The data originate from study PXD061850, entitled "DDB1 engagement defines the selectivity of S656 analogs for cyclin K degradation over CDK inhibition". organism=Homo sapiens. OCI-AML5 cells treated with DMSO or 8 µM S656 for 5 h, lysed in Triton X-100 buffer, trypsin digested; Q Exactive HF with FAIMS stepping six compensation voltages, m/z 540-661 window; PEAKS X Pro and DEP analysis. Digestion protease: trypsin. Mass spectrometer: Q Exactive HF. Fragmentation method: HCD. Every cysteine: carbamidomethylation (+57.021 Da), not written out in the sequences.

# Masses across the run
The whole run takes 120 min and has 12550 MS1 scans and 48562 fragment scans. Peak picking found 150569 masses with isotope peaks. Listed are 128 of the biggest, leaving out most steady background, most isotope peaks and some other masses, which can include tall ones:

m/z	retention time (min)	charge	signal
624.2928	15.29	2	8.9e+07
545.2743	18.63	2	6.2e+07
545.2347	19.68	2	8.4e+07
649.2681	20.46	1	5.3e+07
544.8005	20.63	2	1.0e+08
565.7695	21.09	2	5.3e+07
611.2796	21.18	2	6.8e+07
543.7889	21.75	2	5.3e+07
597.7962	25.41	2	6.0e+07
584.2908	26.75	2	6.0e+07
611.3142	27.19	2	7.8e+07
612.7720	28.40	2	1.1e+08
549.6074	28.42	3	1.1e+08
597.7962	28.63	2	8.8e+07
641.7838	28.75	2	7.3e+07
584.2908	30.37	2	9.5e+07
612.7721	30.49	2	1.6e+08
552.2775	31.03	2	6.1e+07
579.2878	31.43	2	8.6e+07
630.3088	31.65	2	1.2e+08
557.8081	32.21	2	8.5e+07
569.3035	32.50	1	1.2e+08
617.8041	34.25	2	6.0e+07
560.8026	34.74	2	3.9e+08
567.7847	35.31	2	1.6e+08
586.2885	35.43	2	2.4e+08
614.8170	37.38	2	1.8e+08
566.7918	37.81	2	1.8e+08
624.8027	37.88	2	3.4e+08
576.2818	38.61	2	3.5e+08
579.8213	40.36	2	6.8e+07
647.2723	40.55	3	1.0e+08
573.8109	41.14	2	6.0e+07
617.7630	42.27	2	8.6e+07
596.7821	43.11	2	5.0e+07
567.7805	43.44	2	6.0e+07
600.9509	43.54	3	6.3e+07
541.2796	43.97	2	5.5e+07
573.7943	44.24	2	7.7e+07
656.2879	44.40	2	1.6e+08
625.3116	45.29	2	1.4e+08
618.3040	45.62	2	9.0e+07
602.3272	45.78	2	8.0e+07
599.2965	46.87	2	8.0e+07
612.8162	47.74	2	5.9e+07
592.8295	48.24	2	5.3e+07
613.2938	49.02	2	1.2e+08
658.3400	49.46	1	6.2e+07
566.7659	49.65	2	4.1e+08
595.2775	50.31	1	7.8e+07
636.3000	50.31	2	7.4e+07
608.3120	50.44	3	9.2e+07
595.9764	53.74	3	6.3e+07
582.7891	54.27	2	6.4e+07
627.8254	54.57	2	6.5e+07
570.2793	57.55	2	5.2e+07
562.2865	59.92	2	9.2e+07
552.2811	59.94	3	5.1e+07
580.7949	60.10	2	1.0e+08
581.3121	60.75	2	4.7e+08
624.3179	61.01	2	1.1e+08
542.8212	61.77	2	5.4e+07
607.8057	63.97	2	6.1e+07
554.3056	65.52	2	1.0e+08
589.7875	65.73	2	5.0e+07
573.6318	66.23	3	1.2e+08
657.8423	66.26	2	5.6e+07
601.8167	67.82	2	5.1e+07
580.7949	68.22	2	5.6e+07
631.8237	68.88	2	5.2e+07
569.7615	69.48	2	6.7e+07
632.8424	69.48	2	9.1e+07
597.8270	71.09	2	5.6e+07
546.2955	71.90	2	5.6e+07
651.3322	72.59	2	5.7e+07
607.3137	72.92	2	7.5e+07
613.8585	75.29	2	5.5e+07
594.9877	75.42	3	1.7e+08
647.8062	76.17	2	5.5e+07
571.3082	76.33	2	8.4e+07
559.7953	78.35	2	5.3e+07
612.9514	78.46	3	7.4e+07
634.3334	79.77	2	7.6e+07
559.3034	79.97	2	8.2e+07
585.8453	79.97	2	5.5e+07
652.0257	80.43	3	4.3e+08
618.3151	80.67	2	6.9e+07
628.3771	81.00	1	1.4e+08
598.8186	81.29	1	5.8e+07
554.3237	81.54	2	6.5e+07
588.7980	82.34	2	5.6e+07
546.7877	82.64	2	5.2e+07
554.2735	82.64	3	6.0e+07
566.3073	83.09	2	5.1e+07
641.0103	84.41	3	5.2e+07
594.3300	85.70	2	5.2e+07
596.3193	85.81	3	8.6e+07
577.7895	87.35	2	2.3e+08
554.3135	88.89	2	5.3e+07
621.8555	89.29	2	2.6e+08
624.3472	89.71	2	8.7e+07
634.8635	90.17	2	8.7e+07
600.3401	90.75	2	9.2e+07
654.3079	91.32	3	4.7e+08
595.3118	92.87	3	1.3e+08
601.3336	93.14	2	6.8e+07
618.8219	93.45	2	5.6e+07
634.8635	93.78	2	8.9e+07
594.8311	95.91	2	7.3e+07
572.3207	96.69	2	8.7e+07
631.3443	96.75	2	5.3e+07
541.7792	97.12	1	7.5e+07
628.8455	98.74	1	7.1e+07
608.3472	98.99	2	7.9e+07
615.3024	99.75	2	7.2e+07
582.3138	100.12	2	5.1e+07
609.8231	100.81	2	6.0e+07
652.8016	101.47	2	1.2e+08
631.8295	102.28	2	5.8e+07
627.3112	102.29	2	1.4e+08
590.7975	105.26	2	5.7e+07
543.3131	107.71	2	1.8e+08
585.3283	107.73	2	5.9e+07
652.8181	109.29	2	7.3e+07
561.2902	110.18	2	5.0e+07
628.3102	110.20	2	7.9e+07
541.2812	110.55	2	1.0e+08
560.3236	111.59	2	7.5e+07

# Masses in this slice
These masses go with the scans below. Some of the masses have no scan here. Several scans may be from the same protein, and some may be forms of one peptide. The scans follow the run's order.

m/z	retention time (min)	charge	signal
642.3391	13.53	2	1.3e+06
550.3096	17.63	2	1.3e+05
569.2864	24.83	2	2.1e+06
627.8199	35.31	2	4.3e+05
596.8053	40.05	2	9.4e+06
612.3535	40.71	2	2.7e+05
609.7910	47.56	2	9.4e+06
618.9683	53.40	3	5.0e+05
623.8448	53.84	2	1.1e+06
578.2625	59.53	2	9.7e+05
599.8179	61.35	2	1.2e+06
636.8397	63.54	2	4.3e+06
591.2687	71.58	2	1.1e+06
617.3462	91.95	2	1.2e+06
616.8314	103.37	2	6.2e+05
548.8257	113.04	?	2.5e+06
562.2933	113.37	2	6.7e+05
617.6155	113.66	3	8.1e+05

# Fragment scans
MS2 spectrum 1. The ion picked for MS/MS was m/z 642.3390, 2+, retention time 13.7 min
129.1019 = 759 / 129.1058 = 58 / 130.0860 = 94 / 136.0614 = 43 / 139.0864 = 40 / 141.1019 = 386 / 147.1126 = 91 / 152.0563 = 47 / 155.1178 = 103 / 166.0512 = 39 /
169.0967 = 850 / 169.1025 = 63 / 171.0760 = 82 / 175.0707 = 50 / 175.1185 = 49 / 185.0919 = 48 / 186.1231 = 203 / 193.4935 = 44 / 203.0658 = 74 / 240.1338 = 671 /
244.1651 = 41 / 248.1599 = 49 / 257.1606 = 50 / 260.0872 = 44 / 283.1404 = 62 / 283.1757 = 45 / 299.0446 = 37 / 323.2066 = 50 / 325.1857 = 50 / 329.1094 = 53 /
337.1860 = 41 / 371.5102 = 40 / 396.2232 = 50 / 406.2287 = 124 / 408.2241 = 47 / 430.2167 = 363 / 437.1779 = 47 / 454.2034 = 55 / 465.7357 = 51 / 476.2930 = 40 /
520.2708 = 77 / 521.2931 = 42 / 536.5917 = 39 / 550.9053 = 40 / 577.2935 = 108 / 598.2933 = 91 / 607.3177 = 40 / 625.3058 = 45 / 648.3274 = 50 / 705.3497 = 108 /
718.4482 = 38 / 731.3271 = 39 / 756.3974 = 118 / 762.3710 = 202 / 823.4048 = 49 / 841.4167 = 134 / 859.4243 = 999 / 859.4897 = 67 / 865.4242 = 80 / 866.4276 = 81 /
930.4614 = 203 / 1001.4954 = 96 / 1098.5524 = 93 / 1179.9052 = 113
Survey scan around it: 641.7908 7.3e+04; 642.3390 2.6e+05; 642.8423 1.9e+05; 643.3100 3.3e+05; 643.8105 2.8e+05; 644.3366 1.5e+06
Proposed peptides:
  GKPAAPGGAGNTGTK | confident, 99%
Protein: Cytoskeleton-associated protein 5 (CKAP5, Q14008)
Peak assignments:
147.1126,y1
248.1599,y2
406.2287,y4
520.2708,y5
577.2935,y6
648.3274,y7
705.3497,y8
762.3710,y9
859.4243,y10
430.2167,y10++
930.4614,y11
465.7357,y11++
1001.4954,y12
1098.5524,y13
186.1231,b2
283.1757,b3
129.1019,y1-H2O
130.0860,y1-NH3
841.4167,y10-H2O
169.0967,b2-NH3
337.1860,b4-NH3
408.2241,b5-NH3
240.1338,PAA internal
283.1404,APGG internal
454.2034,PGGAGN internal

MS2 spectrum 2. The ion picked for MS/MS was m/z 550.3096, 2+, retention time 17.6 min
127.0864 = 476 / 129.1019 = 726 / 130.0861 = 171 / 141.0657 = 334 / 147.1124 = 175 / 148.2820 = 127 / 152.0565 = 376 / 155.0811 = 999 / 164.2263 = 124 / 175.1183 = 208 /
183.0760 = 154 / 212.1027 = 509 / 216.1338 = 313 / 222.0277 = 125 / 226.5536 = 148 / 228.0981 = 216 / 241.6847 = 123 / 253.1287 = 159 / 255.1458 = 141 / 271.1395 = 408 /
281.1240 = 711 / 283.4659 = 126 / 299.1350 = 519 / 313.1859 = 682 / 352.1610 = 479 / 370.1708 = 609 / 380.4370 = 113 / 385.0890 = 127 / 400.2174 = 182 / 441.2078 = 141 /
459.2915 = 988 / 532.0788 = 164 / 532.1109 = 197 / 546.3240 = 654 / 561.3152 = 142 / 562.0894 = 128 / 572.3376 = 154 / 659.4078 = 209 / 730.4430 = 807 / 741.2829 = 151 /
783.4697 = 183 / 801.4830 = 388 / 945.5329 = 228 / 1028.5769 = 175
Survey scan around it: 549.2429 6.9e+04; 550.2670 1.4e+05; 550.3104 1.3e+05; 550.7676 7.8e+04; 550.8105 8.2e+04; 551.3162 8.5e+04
Proposed peptides:
  (+26)-AGGSAALSPSKK | probable, 90%
Protein: Histone H1.10 (H1-10, Q92522)
Peak assignments:
147.1124,y1
459.2915,y4
546.3240,y5
659.4078,y6
730.4430,y7
801.4830,y8
945.5329,y10
155.0811,b2
212.1027,b3
299.1350,b4
370.1708,b5
441.2078,b6
129.1019,y1-H2O
130.0861,y1-NH3
783.4697,y8-H2O
281.1240,b4-H2O
352.1610,b5-H2O
127.0864,a2
271.1395,a4
216.1338,SK internal
313.1859,PSK internal
400.2174,SPSK internal

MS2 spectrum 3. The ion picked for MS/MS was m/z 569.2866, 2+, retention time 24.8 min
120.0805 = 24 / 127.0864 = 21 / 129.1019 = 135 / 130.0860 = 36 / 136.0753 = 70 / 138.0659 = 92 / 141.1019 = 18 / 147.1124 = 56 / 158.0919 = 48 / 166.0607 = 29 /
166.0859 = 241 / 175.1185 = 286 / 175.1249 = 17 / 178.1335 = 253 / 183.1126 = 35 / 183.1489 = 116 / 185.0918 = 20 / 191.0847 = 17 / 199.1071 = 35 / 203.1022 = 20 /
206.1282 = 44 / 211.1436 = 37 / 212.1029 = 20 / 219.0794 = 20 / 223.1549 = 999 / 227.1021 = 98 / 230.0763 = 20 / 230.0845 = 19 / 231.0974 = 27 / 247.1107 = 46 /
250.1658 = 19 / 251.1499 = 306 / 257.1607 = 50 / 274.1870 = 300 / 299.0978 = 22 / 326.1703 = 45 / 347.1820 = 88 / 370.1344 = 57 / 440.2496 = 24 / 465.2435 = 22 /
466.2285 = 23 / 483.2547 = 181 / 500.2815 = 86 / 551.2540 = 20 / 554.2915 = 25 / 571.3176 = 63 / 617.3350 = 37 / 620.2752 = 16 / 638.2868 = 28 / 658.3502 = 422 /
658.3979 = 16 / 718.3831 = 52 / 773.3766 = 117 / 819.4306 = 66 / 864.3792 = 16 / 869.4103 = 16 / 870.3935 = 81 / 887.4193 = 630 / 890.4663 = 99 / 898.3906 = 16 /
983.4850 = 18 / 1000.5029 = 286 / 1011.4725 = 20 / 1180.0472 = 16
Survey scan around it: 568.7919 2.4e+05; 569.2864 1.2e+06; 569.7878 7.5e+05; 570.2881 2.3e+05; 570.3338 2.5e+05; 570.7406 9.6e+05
Proposed peptides:
  HINDSAPEVR | confident, 99%
Protein: Cytoskeleton-associated protein 5 (CKAP5, Q14008)
Peak assignments:
175.1185,y1
274.1870,y2
500.2815,y4
571.3176,y5
658.3502,y6
773.3766,y7
887.4193,y8
1000.5029,y9
251.1499,b2
638.2868,b6
864.3792,b8
158.0919,y1-NH3
257.1607,y2-NH3
483.2547,y4-NH3
554.2915,y5-NH3
869.4103,y8-H2O
870.3935,y8-NH3
983.4850,y9-NH3
347.1820,b3-H2O
620.2752,b6-H2O
223.1549,a2
199.1071,PE-CO internal
227.1021,PE internal
230.0763,ND internal
326.1703,PEV internal

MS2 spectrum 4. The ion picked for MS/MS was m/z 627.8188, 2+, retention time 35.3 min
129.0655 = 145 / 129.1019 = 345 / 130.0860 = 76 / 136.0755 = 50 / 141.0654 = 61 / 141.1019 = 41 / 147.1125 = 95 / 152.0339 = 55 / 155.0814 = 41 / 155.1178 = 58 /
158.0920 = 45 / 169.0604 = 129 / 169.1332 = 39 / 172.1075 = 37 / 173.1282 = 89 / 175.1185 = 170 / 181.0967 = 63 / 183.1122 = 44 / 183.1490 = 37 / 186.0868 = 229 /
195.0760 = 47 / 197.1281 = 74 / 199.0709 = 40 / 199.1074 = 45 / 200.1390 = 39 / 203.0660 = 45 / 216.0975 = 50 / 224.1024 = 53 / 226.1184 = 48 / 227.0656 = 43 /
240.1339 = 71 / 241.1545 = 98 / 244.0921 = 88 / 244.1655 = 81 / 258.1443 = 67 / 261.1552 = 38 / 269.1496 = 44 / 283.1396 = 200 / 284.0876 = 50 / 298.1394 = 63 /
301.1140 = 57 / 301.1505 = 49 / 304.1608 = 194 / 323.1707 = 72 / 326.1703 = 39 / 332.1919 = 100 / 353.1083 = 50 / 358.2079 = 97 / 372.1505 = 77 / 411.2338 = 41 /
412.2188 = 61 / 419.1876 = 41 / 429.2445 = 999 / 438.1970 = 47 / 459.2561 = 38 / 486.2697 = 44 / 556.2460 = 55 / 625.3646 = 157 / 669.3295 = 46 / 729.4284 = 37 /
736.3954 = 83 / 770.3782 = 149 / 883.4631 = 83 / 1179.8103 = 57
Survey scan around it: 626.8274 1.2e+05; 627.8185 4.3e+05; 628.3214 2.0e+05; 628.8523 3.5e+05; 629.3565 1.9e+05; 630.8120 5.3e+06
Proposed peptides:
  GQDSIEPVPGQK | confident, 99%
Protein: Translation initiation factor eIF2B subunit gamma (EIF2B3, Q9NR50)
Peak assignments:
147.1125,y1
332.1919,y3
429.2445,y4
625.3646,y6
186.0868,b2
301.1140,b3
129.1019,y1-H2O
130.0860,y1-NH3
258.1443,y2-NH3
411.2338,y4-H2O
412.2188,y4-NH3
736.3954,y7-H2O
169.0604,b2-NH3
284.0876,b3-NH3
158.0920,a2
283.1396,PGQ internal
326.1703,EPV internal

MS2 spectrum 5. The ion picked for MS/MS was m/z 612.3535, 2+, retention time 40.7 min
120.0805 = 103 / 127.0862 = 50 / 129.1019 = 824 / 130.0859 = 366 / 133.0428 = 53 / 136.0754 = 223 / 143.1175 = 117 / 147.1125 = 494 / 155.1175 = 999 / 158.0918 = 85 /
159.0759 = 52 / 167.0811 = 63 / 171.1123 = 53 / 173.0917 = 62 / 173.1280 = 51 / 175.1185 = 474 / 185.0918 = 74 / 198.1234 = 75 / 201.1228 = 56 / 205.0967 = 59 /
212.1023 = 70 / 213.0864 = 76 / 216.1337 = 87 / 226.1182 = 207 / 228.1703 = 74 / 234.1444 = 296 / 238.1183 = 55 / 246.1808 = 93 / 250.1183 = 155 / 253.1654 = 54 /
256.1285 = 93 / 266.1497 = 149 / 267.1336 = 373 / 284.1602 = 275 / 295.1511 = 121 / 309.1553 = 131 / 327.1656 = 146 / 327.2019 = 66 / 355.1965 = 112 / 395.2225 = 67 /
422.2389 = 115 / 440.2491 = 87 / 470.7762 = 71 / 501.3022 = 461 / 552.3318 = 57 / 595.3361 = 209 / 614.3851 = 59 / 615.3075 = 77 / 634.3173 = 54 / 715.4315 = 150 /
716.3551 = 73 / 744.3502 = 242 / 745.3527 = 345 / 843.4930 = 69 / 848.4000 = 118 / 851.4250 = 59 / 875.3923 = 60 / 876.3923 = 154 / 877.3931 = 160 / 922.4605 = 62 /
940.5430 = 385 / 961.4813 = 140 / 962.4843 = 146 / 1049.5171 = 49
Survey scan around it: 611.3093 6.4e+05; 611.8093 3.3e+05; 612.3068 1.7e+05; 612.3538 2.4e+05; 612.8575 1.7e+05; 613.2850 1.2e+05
Proposed peptides:
  (+26)-EKPQTLPSAVK | likely, 75%
Protein: Nuclear inhibitor of protein phosphatase 1 (PPP1R8, Q12972), if the peptide is right
Peak assignments:
147.1125,y1
246.1808,y2
501.3022,y5
614.3851,y6
715.4315,y7
843.4930,y8
940.5430,y9
470.7762,y9++
284.1602,b2
129.1019,y1-H2O
130.0859,y1-NH3
228.1703,y2-H2O
266.1497,b2-H2O
267.1336,b2-NH3
238.1183,PSA-H2O internal
256.1285,PSA internal
309.1553,PQT-H2O internal
327.1656,PQT internal
355.1965,PSAV internal
440.2491,PQTL internal

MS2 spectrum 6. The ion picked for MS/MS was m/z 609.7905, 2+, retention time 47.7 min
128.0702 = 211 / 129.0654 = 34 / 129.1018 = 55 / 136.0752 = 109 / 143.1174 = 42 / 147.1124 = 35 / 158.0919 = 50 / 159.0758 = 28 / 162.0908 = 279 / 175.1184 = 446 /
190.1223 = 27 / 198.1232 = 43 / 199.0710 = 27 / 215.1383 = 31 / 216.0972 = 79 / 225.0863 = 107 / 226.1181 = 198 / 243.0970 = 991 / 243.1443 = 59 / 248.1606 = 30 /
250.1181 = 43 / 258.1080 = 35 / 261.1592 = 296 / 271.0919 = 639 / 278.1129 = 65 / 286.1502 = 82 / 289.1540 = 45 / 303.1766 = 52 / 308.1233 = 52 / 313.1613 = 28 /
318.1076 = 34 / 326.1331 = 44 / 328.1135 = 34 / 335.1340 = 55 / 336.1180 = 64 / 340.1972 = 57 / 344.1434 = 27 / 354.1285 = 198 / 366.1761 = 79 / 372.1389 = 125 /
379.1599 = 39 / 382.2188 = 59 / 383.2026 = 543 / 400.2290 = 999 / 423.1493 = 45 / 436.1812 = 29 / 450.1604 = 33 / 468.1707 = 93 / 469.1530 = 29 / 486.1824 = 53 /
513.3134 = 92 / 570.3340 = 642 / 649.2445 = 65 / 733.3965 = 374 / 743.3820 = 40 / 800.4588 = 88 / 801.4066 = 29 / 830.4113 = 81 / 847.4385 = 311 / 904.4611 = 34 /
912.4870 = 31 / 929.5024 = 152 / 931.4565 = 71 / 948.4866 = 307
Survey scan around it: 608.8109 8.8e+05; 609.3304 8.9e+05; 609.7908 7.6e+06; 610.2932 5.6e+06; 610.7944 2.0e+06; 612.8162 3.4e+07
Proposed peptides:
  (+26)-DETNYGIPQR | probable, 90%
Protein: Small ribosomal subunit protein RACK1 (RACK1, P63244)
Peak assignments:
175.1184,y1
303.1766,y2
400.2290,y3
513.3134,y4
570.3340,y5
733.3965,y6
847.4385,y7
948.4866,y8
271.0919,b2
372.1389,b3
486.1824,b4
649.2445,b5
158.0919,y1-NH3
286.1502,y2-NH3
382.2188,y3-H2O
383.2026,y3-NH3
830.4113,y7-NH3
931.4565,y8-NH3
354.1285,b3-H2O
468.1707,b4-H2O
469.1530,b4-NH3
243.0970,a2
344.1434,a3
198.1232,PQ-CO internal
216.0972,TN internal
226.1181,PQ internal
250.1181,NY-CO internal
278.1129,NY internal
335.1340,NYG internal
379.1599,TNY internal
436.1812,TNYG internal
136.0752,imm. Y

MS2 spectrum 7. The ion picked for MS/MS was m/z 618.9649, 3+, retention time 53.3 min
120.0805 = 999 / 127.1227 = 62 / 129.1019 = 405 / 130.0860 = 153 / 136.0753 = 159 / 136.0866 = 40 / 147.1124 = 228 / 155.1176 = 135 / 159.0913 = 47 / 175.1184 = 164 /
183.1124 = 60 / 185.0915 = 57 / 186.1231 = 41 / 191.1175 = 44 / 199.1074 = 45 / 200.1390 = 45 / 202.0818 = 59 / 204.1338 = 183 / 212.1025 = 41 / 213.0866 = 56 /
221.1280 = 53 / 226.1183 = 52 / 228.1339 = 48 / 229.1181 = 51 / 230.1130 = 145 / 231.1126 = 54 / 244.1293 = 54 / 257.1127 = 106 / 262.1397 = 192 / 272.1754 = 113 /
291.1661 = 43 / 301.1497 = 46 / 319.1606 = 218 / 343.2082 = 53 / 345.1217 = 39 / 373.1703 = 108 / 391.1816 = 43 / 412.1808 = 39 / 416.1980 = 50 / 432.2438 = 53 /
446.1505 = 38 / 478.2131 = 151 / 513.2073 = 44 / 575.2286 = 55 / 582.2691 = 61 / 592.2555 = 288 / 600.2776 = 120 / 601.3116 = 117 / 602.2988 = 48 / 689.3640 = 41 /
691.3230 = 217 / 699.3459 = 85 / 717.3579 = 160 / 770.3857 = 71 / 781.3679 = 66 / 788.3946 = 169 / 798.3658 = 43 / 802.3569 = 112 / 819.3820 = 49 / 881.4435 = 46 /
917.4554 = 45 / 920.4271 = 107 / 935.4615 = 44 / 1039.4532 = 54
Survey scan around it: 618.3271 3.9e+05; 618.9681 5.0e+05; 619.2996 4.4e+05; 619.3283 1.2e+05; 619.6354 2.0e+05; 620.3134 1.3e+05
Proposed peptides:
  (+26)-KTCTTVAFTQVNSEDK | probable, 90%
Protein: Large ribosomal subunit protein eL8 (RPL7A, P62424)
Peak assignments:
147.1124,y1
262.1397,y2
391.1816,y3
478.2131,y4
592.2555,y5
691.3230,y6
819.3820,y7
920.4271,y8
155.1176,b1
416.1980,b3
717.3579,b6
788.3946,b7
935.4615,b8
129.1019,y1-H2O
130.0860,y1-NH3
244.1293,y2-H2O
373.1703,y3-H2O
575.2286,y5-NH3
802.3569,y7-NH3
600.2776,b5-H2O
699.3459,b6-H2O
770.3857,b7-H2O
917.4554,b8-H2O
127.1227,a1
689.3640,a6
200.1390,QV-CO internal
202.0818,NS internal
212.1025,TQ-H2O internal
228.1339,QV internal
230.1130,TQ internal
301.1497,VNS internal
446.1505,NSED internal
120.0805,imm. F

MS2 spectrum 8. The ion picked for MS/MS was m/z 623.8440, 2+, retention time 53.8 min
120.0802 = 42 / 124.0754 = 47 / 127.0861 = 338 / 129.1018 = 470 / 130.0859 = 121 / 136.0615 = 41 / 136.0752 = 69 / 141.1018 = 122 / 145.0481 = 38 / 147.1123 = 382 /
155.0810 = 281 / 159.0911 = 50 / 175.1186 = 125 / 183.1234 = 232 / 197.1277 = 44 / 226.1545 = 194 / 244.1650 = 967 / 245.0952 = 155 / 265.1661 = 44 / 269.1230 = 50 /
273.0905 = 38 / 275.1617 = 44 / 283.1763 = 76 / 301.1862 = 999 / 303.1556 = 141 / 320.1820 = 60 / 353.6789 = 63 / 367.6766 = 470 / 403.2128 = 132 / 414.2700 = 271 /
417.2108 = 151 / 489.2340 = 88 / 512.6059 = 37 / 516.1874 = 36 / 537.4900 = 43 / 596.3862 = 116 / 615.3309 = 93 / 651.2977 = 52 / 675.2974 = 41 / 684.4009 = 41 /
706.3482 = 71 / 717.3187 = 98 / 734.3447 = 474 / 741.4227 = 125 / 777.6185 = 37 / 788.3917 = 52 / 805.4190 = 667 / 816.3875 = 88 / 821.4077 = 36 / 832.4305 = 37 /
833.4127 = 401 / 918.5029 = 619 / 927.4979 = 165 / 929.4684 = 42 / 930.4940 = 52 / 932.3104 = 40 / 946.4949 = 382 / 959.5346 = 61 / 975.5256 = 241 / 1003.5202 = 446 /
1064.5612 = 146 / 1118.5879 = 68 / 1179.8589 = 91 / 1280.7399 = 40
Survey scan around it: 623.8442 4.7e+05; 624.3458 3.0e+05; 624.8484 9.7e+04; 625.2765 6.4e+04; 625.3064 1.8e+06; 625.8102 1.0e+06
Proposed peptides:
  (+26)-RHWGGNVLGPK | probable, 90%
Protein: Large ribosomal subunit protein eL8 (RPL7A, P62424)
Peak assignments:
147.1123,y1
244.1650,y2
301.1862,y3
414.2700,y4
684.4009,y7
741.4227,y8
927.4979,y9
1064.5612,y10
183.1234,b1
320.1820,b2
734.3447,b6
367.6766,b6++
833.4127,b7
417.2108,b7++
946.4949,b8
1003.5202,b9
129.1018,y1-H2O
130.0859,y1-NH3
226.1545,y2-H2O
283.1763,y3-H2O
303.1556,b2-NH3
489.2340,b3-NH3
717.3187,b6-NH3
816.3875,b7-NH3
929.4684,b8-NH3
706.3482,a6
805.4190,a7
918.5029,a8
975.5256,a9
615.3309,prec-NH3++
127.0861,GP-CO internal
155.0810,GP internal
159.0911,imm. W

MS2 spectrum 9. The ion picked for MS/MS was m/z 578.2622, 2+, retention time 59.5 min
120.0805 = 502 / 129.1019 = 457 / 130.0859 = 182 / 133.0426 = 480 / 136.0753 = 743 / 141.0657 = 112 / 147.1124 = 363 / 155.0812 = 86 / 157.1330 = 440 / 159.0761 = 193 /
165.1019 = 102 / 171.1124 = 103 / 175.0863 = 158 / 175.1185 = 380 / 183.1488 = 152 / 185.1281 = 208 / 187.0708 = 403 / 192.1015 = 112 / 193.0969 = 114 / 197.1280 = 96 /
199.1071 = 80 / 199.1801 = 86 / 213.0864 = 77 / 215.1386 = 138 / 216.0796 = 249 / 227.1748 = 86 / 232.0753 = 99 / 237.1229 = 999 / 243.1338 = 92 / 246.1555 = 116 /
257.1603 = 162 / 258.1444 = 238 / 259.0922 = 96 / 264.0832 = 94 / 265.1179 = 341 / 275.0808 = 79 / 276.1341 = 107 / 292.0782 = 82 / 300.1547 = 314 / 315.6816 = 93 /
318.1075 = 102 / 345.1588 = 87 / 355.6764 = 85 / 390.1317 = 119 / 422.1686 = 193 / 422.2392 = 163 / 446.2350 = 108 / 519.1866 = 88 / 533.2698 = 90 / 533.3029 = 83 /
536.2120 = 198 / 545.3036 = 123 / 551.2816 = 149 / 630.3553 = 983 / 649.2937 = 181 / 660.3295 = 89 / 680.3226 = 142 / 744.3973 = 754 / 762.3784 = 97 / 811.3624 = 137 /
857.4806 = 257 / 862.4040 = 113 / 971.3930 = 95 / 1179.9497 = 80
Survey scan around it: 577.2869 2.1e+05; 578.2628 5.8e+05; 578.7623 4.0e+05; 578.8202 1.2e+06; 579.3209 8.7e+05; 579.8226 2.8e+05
Proposed peptides:
  LACMEEFQK | confident, 99%
Protein: Cytoskeleton-associated protein 5 (CKAP5, Q14008)
Peak assignments:
147.1124,y1
422.2392,y3
551.2816,y4
680.3226,y5
811.3624,y6
971.3930,y7
185.1281,b2
345.1588,b3
129.1019,y1-H2O
130.0859,y1-NH3
257.1603,y2-H2O
258.1444,y2-NH3
533.2698,y4-H2O
157.1330,a2
390.1317,MEE internal
120.0805,imm. F
133.0426,imm. C(cam)
Another precursor seems to contribute: TYELLNCDK, charge 2, m/z 578.27; its peaks: b2 265.1179, y3 422.1686, y4 536.2120, y5 649.2937, y6 762.3784

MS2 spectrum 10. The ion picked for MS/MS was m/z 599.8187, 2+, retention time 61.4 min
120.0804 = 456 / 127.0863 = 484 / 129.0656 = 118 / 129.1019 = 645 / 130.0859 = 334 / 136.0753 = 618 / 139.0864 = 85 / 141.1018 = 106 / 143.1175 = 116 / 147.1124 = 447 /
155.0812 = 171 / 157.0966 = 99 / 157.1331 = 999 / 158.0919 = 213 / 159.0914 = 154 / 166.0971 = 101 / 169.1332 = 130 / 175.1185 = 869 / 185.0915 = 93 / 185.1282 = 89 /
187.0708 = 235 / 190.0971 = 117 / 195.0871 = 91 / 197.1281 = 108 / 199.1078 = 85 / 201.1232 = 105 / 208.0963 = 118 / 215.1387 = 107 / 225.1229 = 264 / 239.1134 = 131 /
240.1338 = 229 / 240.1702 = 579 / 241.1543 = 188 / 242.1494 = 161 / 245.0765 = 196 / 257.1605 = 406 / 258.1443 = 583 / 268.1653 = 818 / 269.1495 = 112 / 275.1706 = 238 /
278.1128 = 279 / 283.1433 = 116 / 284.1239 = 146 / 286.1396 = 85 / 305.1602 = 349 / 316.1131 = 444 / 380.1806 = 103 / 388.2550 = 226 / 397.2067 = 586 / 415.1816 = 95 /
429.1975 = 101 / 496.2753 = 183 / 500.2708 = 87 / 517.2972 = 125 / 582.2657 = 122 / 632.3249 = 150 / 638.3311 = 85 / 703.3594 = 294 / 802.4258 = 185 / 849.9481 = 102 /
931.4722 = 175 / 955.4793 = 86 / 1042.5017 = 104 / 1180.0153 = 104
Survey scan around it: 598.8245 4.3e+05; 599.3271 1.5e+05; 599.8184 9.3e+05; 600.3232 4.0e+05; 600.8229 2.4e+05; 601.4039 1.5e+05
Proposed peptides:
  (+26)-IQEVADELQK | probable, 90%
Protein: ADP-ribosylation factor 4 (ARF4, P18085)
Peak assignments:
147.1124,y1
275.1706,y2
388.2550,y3
517.2972,y4
632.3249,y5
703.3594,y6
802.4258,y7
931.4722,y8
268.1653,b2
397.2067,b3
496.2753,b4
129.1019,y1-H2O
130.0859,y1-NH3
257.1605,y2-H2O
258.1443,y2-NH3
500.2708,y4-NH3
1042.5017,y9-NH3
380.1806,b3-NH3
240.1702,a2
286.1396,VAD internal
316.1131,ADE internal
415.1816,EVAD internal
429.1975,ADEL internal

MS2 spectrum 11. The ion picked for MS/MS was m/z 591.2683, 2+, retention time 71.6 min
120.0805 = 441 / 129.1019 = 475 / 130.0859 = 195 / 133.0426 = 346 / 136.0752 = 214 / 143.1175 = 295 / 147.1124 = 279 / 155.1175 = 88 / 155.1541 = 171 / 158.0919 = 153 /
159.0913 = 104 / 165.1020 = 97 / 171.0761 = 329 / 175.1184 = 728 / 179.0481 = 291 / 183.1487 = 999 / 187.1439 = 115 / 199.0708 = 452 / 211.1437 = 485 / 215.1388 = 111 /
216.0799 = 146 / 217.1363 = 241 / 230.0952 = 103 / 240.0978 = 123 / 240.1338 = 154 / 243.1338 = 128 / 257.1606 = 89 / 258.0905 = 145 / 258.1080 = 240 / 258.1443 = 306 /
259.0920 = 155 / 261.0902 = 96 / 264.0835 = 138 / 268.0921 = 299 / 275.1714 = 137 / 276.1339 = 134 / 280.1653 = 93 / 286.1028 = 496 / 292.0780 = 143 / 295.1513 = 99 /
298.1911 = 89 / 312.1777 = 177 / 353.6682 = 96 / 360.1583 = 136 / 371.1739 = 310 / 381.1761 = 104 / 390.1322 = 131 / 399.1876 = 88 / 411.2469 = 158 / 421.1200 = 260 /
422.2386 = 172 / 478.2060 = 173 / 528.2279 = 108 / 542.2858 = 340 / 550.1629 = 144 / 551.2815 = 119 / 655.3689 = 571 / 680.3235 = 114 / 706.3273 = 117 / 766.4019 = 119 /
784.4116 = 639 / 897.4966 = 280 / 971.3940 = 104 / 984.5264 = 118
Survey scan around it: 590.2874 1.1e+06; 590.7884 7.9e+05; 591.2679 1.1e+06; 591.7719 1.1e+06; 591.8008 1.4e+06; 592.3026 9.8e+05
Compared with scan 9, this peptide measures about 26.01 Da heavier. The peaks in common include scan 9's y1, y3, y4, y5 and y7. Shifted by that mass: that scan's b2 to 211.1437, b3 to 371.1739.
Proposed peptides:
  (+26)-LACMEEFQK | probable, 90%
Protein: Cytoskeleton-associated protein 5 (CKAP5, Q14008)
Peak assignments:
147.1124,y1
275.1714,y2
422.2386,y3
551.2815,y4
680.3235,y5
971.3940,y7
211.1437,b2
371.1739,b3
129.1019,y1-H2O
130.0859,y1-NH3
257.1606,y2-H2O
258.1443,y2-NH3
183.1487,a2
390.1322,MEE internal
421.1200,CME internal
550.1629,CMEE internal
120.0805,imm. F
133.0426,imm. C(cam)

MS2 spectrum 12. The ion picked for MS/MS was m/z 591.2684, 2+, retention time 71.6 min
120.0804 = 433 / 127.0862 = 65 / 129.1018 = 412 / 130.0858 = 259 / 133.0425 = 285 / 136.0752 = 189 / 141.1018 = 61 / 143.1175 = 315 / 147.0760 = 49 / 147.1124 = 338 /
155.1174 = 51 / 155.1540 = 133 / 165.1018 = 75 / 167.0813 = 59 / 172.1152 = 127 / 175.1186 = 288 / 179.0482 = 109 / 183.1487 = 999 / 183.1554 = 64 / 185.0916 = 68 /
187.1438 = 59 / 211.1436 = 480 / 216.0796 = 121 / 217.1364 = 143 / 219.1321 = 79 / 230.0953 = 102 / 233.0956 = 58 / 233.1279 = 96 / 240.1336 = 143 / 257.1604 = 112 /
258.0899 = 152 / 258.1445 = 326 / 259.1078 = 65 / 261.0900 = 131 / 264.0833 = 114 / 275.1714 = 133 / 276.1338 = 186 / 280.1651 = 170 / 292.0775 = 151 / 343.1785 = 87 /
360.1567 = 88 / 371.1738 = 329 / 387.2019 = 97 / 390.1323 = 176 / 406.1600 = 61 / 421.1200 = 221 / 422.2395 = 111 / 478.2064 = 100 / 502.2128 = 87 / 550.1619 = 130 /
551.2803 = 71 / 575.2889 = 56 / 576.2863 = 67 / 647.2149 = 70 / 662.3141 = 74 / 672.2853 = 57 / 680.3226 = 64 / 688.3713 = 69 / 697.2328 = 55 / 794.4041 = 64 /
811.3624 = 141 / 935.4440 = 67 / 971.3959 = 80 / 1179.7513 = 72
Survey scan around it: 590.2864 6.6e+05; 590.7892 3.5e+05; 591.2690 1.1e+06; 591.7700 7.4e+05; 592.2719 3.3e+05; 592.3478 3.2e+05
The same precursor as scan 11 and at about the same time. Recurring here: that scan's b2, b3, y1, y2, y3, y4, y5 and y7.
Proposed peptides:
  (+26)-LACMEEFQK | probable, 90%
Protein: Cytoskeleton-associated protein 5 (CKAP5, Q14008)
Peak assignments:
147.1124,y1
275.1714,y2
422.2395,y3
551.2803,y4
680.3226,y5
811.3624,y6
971.3959,y7
211.1436,b2
371.1738,b3
502.2128,b4
129.1018,y1-H2O
130.0858,y1-NH3
257.1604,y2-H2O
258.1445,y2-NH3
662.3141,y5-H2O
183.1487,a2
343.1785,a3
233.0956,ME-CO internal
261.0900,ME internal
264.0833,CM-CO internal
276.1338,FQ internal
292.0775,CM internal
390.1323,MEE internal
406.1600,EEF internal
421.1200,CME internal
550.1619,CMEE internal
120.0804,imm. F
133.0425,imm. C(cam)

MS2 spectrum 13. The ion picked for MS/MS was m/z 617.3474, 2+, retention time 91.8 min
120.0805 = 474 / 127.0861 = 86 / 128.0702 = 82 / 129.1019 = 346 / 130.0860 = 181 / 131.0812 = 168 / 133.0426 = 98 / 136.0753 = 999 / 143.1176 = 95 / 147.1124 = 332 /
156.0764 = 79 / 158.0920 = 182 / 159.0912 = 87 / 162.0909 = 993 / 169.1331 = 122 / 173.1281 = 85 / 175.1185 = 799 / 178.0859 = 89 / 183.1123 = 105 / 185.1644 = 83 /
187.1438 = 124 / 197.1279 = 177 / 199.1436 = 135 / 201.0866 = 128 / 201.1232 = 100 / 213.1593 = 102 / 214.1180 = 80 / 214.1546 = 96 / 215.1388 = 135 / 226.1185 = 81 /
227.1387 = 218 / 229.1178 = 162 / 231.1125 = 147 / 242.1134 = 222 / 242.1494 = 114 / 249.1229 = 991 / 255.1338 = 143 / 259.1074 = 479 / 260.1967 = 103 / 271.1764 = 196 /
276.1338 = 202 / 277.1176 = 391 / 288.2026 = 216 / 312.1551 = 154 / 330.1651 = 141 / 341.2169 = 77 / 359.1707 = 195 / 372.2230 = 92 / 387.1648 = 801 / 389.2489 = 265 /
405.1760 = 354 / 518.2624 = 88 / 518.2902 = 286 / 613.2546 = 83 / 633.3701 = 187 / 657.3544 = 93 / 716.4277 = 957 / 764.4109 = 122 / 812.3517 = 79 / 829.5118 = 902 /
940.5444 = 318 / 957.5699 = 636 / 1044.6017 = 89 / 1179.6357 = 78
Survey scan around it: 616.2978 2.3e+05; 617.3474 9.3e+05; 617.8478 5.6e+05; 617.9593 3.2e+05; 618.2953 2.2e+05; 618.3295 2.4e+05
Proposed peptides:
  (+26)-YSQLVVETIR | probable, 90%
Protein: Histone H1.10 (H1-10, Q92522)
Peak assignments:
175.1185,y1
288.2026,y2
389.2489,y3
518.2902,y4
716.4277,y6
829.5118,y7
957.5699,y8
1044.6017,y9
277.1176,b2
405.1760,b3
518.2624,b4
158.0920,y1-NH3
271.1764,y2-NH3
372.2230,y3-NH3
940.5444,y8-NH3
259.1074,b2-H2O
387.1648,b3-H2O
162.0909,a1
249.1229,a2
185.1644,LV-CO internal
187.1438,TI-CO internal
197.1279,TI-H2O internal
199.1436,VV internal
201.1232,VE-CO internal
213.1593,LV internal
214.1546,QL-CO internal
215.1388,TI internal
229.1178,VE internal
242.1494,QL internal
312.1551,VET-H2O internal
330.1651,VET internal
341.2169,QLV internal
136.0753,imm. Y

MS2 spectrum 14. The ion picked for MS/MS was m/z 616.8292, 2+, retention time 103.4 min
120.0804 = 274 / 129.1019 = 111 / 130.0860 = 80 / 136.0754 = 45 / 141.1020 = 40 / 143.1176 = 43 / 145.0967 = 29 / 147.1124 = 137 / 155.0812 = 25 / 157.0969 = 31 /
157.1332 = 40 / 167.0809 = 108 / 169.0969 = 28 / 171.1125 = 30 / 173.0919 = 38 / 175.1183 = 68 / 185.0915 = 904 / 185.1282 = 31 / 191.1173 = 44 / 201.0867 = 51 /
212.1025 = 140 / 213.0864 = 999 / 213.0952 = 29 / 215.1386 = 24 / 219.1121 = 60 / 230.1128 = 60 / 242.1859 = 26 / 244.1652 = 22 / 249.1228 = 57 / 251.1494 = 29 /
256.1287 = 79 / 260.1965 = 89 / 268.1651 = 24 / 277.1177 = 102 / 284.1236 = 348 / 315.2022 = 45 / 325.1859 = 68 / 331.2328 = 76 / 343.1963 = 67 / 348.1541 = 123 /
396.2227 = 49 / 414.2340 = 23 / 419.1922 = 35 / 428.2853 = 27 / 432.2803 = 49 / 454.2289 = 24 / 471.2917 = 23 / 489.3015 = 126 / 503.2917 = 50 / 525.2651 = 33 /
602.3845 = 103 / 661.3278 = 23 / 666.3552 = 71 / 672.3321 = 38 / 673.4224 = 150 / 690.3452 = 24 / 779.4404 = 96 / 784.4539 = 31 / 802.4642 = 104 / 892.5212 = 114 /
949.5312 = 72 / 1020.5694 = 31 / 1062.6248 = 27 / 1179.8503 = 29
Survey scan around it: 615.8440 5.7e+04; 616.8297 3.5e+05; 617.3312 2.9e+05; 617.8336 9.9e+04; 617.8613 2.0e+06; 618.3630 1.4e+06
Proposed peptides:
  (+26)-DAAFEALGTALK | probable, 85%
Protein: Cytoskeleton-associated protein 5 (CKAP5, Q14008)
Peak assignments:
147.1124,y1
260.1965,y2
331.2328,y3
432.2803,y4
489.3015,y5
602.3845,y6
673.4224,y7
802.4642,y8
949.5312,y9
1020.5694,y10
213.0864,b2
284.1236,b3
129.1019,y1-H2O
130.0860,y1-NH3
242.1859,y2-H2O
471.2917,y5-H2O
784.4539,y8-H2O
185.0915,a2
256.1287,a3
143.1176,LG-CO internal
145.0967,TA-CO internal
155.0812,TA-H2O internal
157.1332,AL-CO internal
171.1125,LG internal
173.0919,TA internal
185.1282,AL internal
191.1173,AF-CO internal
201.0867,EA internal
212.1025,GTA-H2O internal
219.1121,AF internal
230.1128,GTA internal
249.1228,FE-CO internal
277.1177,FE internal
343.1963,ALGT internal
348.1541,AFE internal
419.1922,AAFE internal
120.0804,imm. F

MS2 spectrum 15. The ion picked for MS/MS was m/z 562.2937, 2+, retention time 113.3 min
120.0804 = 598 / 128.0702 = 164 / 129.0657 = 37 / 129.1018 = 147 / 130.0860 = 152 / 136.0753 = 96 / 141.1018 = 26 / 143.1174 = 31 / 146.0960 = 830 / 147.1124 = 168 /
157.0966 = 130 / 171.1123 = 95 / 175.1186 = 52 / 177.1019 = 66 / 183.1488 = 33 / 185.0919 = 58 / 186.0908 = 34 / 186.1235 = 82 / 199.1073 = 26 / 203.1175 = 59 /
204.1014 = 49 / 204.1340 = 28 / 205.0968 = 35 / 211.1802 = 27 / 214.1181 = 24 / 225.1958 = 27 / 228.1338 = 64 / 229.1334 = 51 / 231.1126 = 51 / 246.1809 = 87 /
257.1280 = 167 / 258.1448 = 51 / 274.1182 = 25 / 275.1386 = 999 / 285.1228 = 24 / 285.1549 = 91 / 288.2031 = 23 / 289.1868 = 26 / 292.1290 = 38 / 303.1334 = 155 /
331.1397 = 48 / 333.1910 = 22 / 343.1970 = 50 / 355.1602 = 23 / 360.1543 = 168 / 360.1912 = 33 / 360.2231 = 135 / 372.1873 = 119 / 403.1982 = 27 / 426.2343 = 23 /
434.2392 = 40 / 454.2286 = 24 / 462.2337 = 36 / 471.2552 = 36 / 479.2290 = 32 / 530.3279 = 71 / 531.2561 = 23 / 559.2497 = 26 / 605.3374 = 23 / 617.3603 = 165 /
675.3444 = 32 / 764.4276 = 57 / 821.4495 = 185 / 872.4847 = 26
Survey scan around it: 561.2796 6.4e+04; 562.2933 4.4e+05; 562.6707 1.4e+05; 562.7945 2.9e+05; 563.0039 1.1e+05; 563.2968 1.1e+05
Proposed peptides:
  (+26)-EFGFSGLNVK | probable, 90%
Protein: Cytoskeleton-associated protein 5 (CKAP5, Q14008)
Peak assignments:
147.1124,y1
246.1809,y2
360.2231,y3
530.3279,y5
617.3603,y6
764.4276,y7
821.4495,y8
303.1334,b2
360.1543,b3
129.1018,y1-H2O
130.0860,y1-NH3
343.1970,y3-NH3
285.1228,b2-H2O
128.0702,a1
275.1386,a2
143.1174,GL-CO internal
171.1123,GL internal
177.1019,FG-CO internal
186.1235,NV-CO internal
205.0968,FG internal
214.1181,NV internal
228.1338,LN internal
258.1448,SGL internal
274.1182,GFS-H2O internal
285.1549,GLN internal
292.1290,GFS internal
372.1873,SGLN internal
120.0804,imm. F

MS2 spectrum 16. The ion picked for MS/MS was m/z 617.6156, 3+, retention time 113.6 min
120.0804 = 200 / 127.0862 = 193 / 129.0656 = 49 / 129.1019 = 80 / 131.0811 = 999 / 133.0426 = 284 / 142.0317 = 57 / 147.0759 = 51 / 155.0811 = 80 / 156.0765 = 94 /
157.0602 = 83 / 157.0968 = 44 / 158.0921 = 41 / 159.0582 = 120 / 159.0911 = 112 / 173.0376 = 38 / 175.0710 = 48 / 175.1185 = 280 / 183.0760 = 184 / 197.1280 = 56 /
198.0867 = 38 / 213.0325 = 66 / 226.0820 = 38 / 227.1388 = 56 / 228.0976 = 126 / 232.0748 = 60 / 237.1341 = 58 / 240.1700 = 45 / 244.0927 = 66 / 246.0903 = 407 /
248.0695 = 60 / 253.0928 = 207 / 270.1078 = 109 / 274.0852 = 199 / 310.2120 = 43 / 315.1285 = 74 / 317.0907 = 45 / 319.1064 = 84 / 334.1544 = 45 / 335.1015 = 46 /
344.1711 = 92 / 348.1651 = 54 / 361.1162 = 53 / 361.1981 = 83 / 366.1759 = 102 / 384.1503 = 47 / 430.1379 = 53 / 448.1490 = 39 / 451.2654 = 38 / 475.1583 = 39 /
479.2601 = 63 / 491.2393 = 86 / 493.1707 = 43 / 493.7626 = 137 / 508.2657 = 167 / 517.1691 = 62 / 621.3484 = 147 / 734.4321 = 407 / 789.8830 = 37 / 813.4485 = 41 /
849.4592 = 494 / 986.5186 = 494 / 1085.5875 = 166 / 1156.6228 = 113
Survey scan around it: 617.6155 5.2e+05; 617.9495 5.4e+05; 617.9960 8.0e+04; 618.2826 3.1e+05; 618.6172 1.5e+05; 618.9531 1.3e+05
Proposed peptides:
  (+26)-SCSSSCAVHDLIFWR | probable, 85%
Protein: Isoform 3 of Reticulon-3 (RTN3, O95197-3) (or a close relative)
Peak assignments:
175.1185,y1
361.1981,y2
508.2657,y3
621.3484,y4
734.4321,y5
849.4592,y6
986.5186,y7
493.7626,y7++
1085.5875,y8
1156.6228,y9
274.0852,b2
361.1162,b3
448.1490,b4
158.0921,y1-NH3
344.1711,y2-NH3
491.2393,y3-NH3
430.1379,b4-H2O
517.1691,b5-H2O
246.0903,a2
147.0759,SS-CO internal
157.0602,SS-H2O internal
175.0710,SS internal
232.0748,CA internal
237.1341,VH internal
248.0695,CS internal
253.0928,HD internal
317.0907,CSS-H2O internal
319.1064,SCA internal
334.1544,FW internal
335.1015,CSS internal
366.1759,HDL internal
479.2601,HDLI internal
120.0804,imm. F
133.0426,imm. C(cam)
159.0911,imm. W

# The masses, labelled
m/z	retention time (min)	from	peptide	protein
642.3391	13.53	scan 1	GKPAAPGGAGNTGTK	CKAP5
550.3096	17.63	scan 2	(+26)-AGGSAALSPSKK	H1-10
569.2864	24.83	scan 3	HINDSAPEVR	CKAP5
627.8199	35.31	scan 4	GQDSIEPVPGQK	EIF2B3
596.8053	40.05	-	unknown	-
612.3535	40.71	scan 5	(+26)-EKPQTLPSAVK (uncertain)	PPP1R8, if the peptide is right
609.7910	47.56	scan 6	(+26)-DETNYGIPQR	RACK1
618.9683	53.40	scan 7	(+26)-KTCTTVAFTQVNSEDK	RPL7A
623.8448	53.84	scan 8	(+26)-RHWGGNVLGPK	RPL7A
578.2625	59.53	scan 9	LACMEEFQK	CKAP5
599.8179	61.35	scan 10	(+26)-IQEVADELQK	ARF4
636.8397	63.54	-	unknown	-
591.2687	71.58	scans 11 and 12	(+26)-LACMEEFQK	CKAP5
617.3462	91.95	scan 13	(+26)-YSQLVVETIR	H1-10
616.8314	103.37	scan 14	(+26)-DAAFEALGTALK	CKAP5
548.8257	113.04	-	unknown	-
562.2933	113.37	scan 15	(+26)-EFGFSGLNVK	CKAP5
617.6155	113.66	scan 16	(+26)-SCSSSCAVHDLIFWR	RTN3 (or a close relative)

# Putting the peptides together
- Scans 1, 3, 9, 11, 12, 14 and 15: 5 peptides of Cytoskeleton-associated protein 5 (CKAP5, Q14008). These scans cover residues 447-468, 558-572, 617-625 and 745-754 of its 2032 residues.
- Scans 2 and 13: 2 peptides of Histone H1.10 (H1-10, Q92522). These scans cover residues 24-35 and 48-57 of its 213 residues.
- Scans 7 and 8: 2 peptides of Large ribosomal subunit protein eL8 (RPL7A, P62424). These scans cover residues 197-212 and 235-245 of its 266 residues.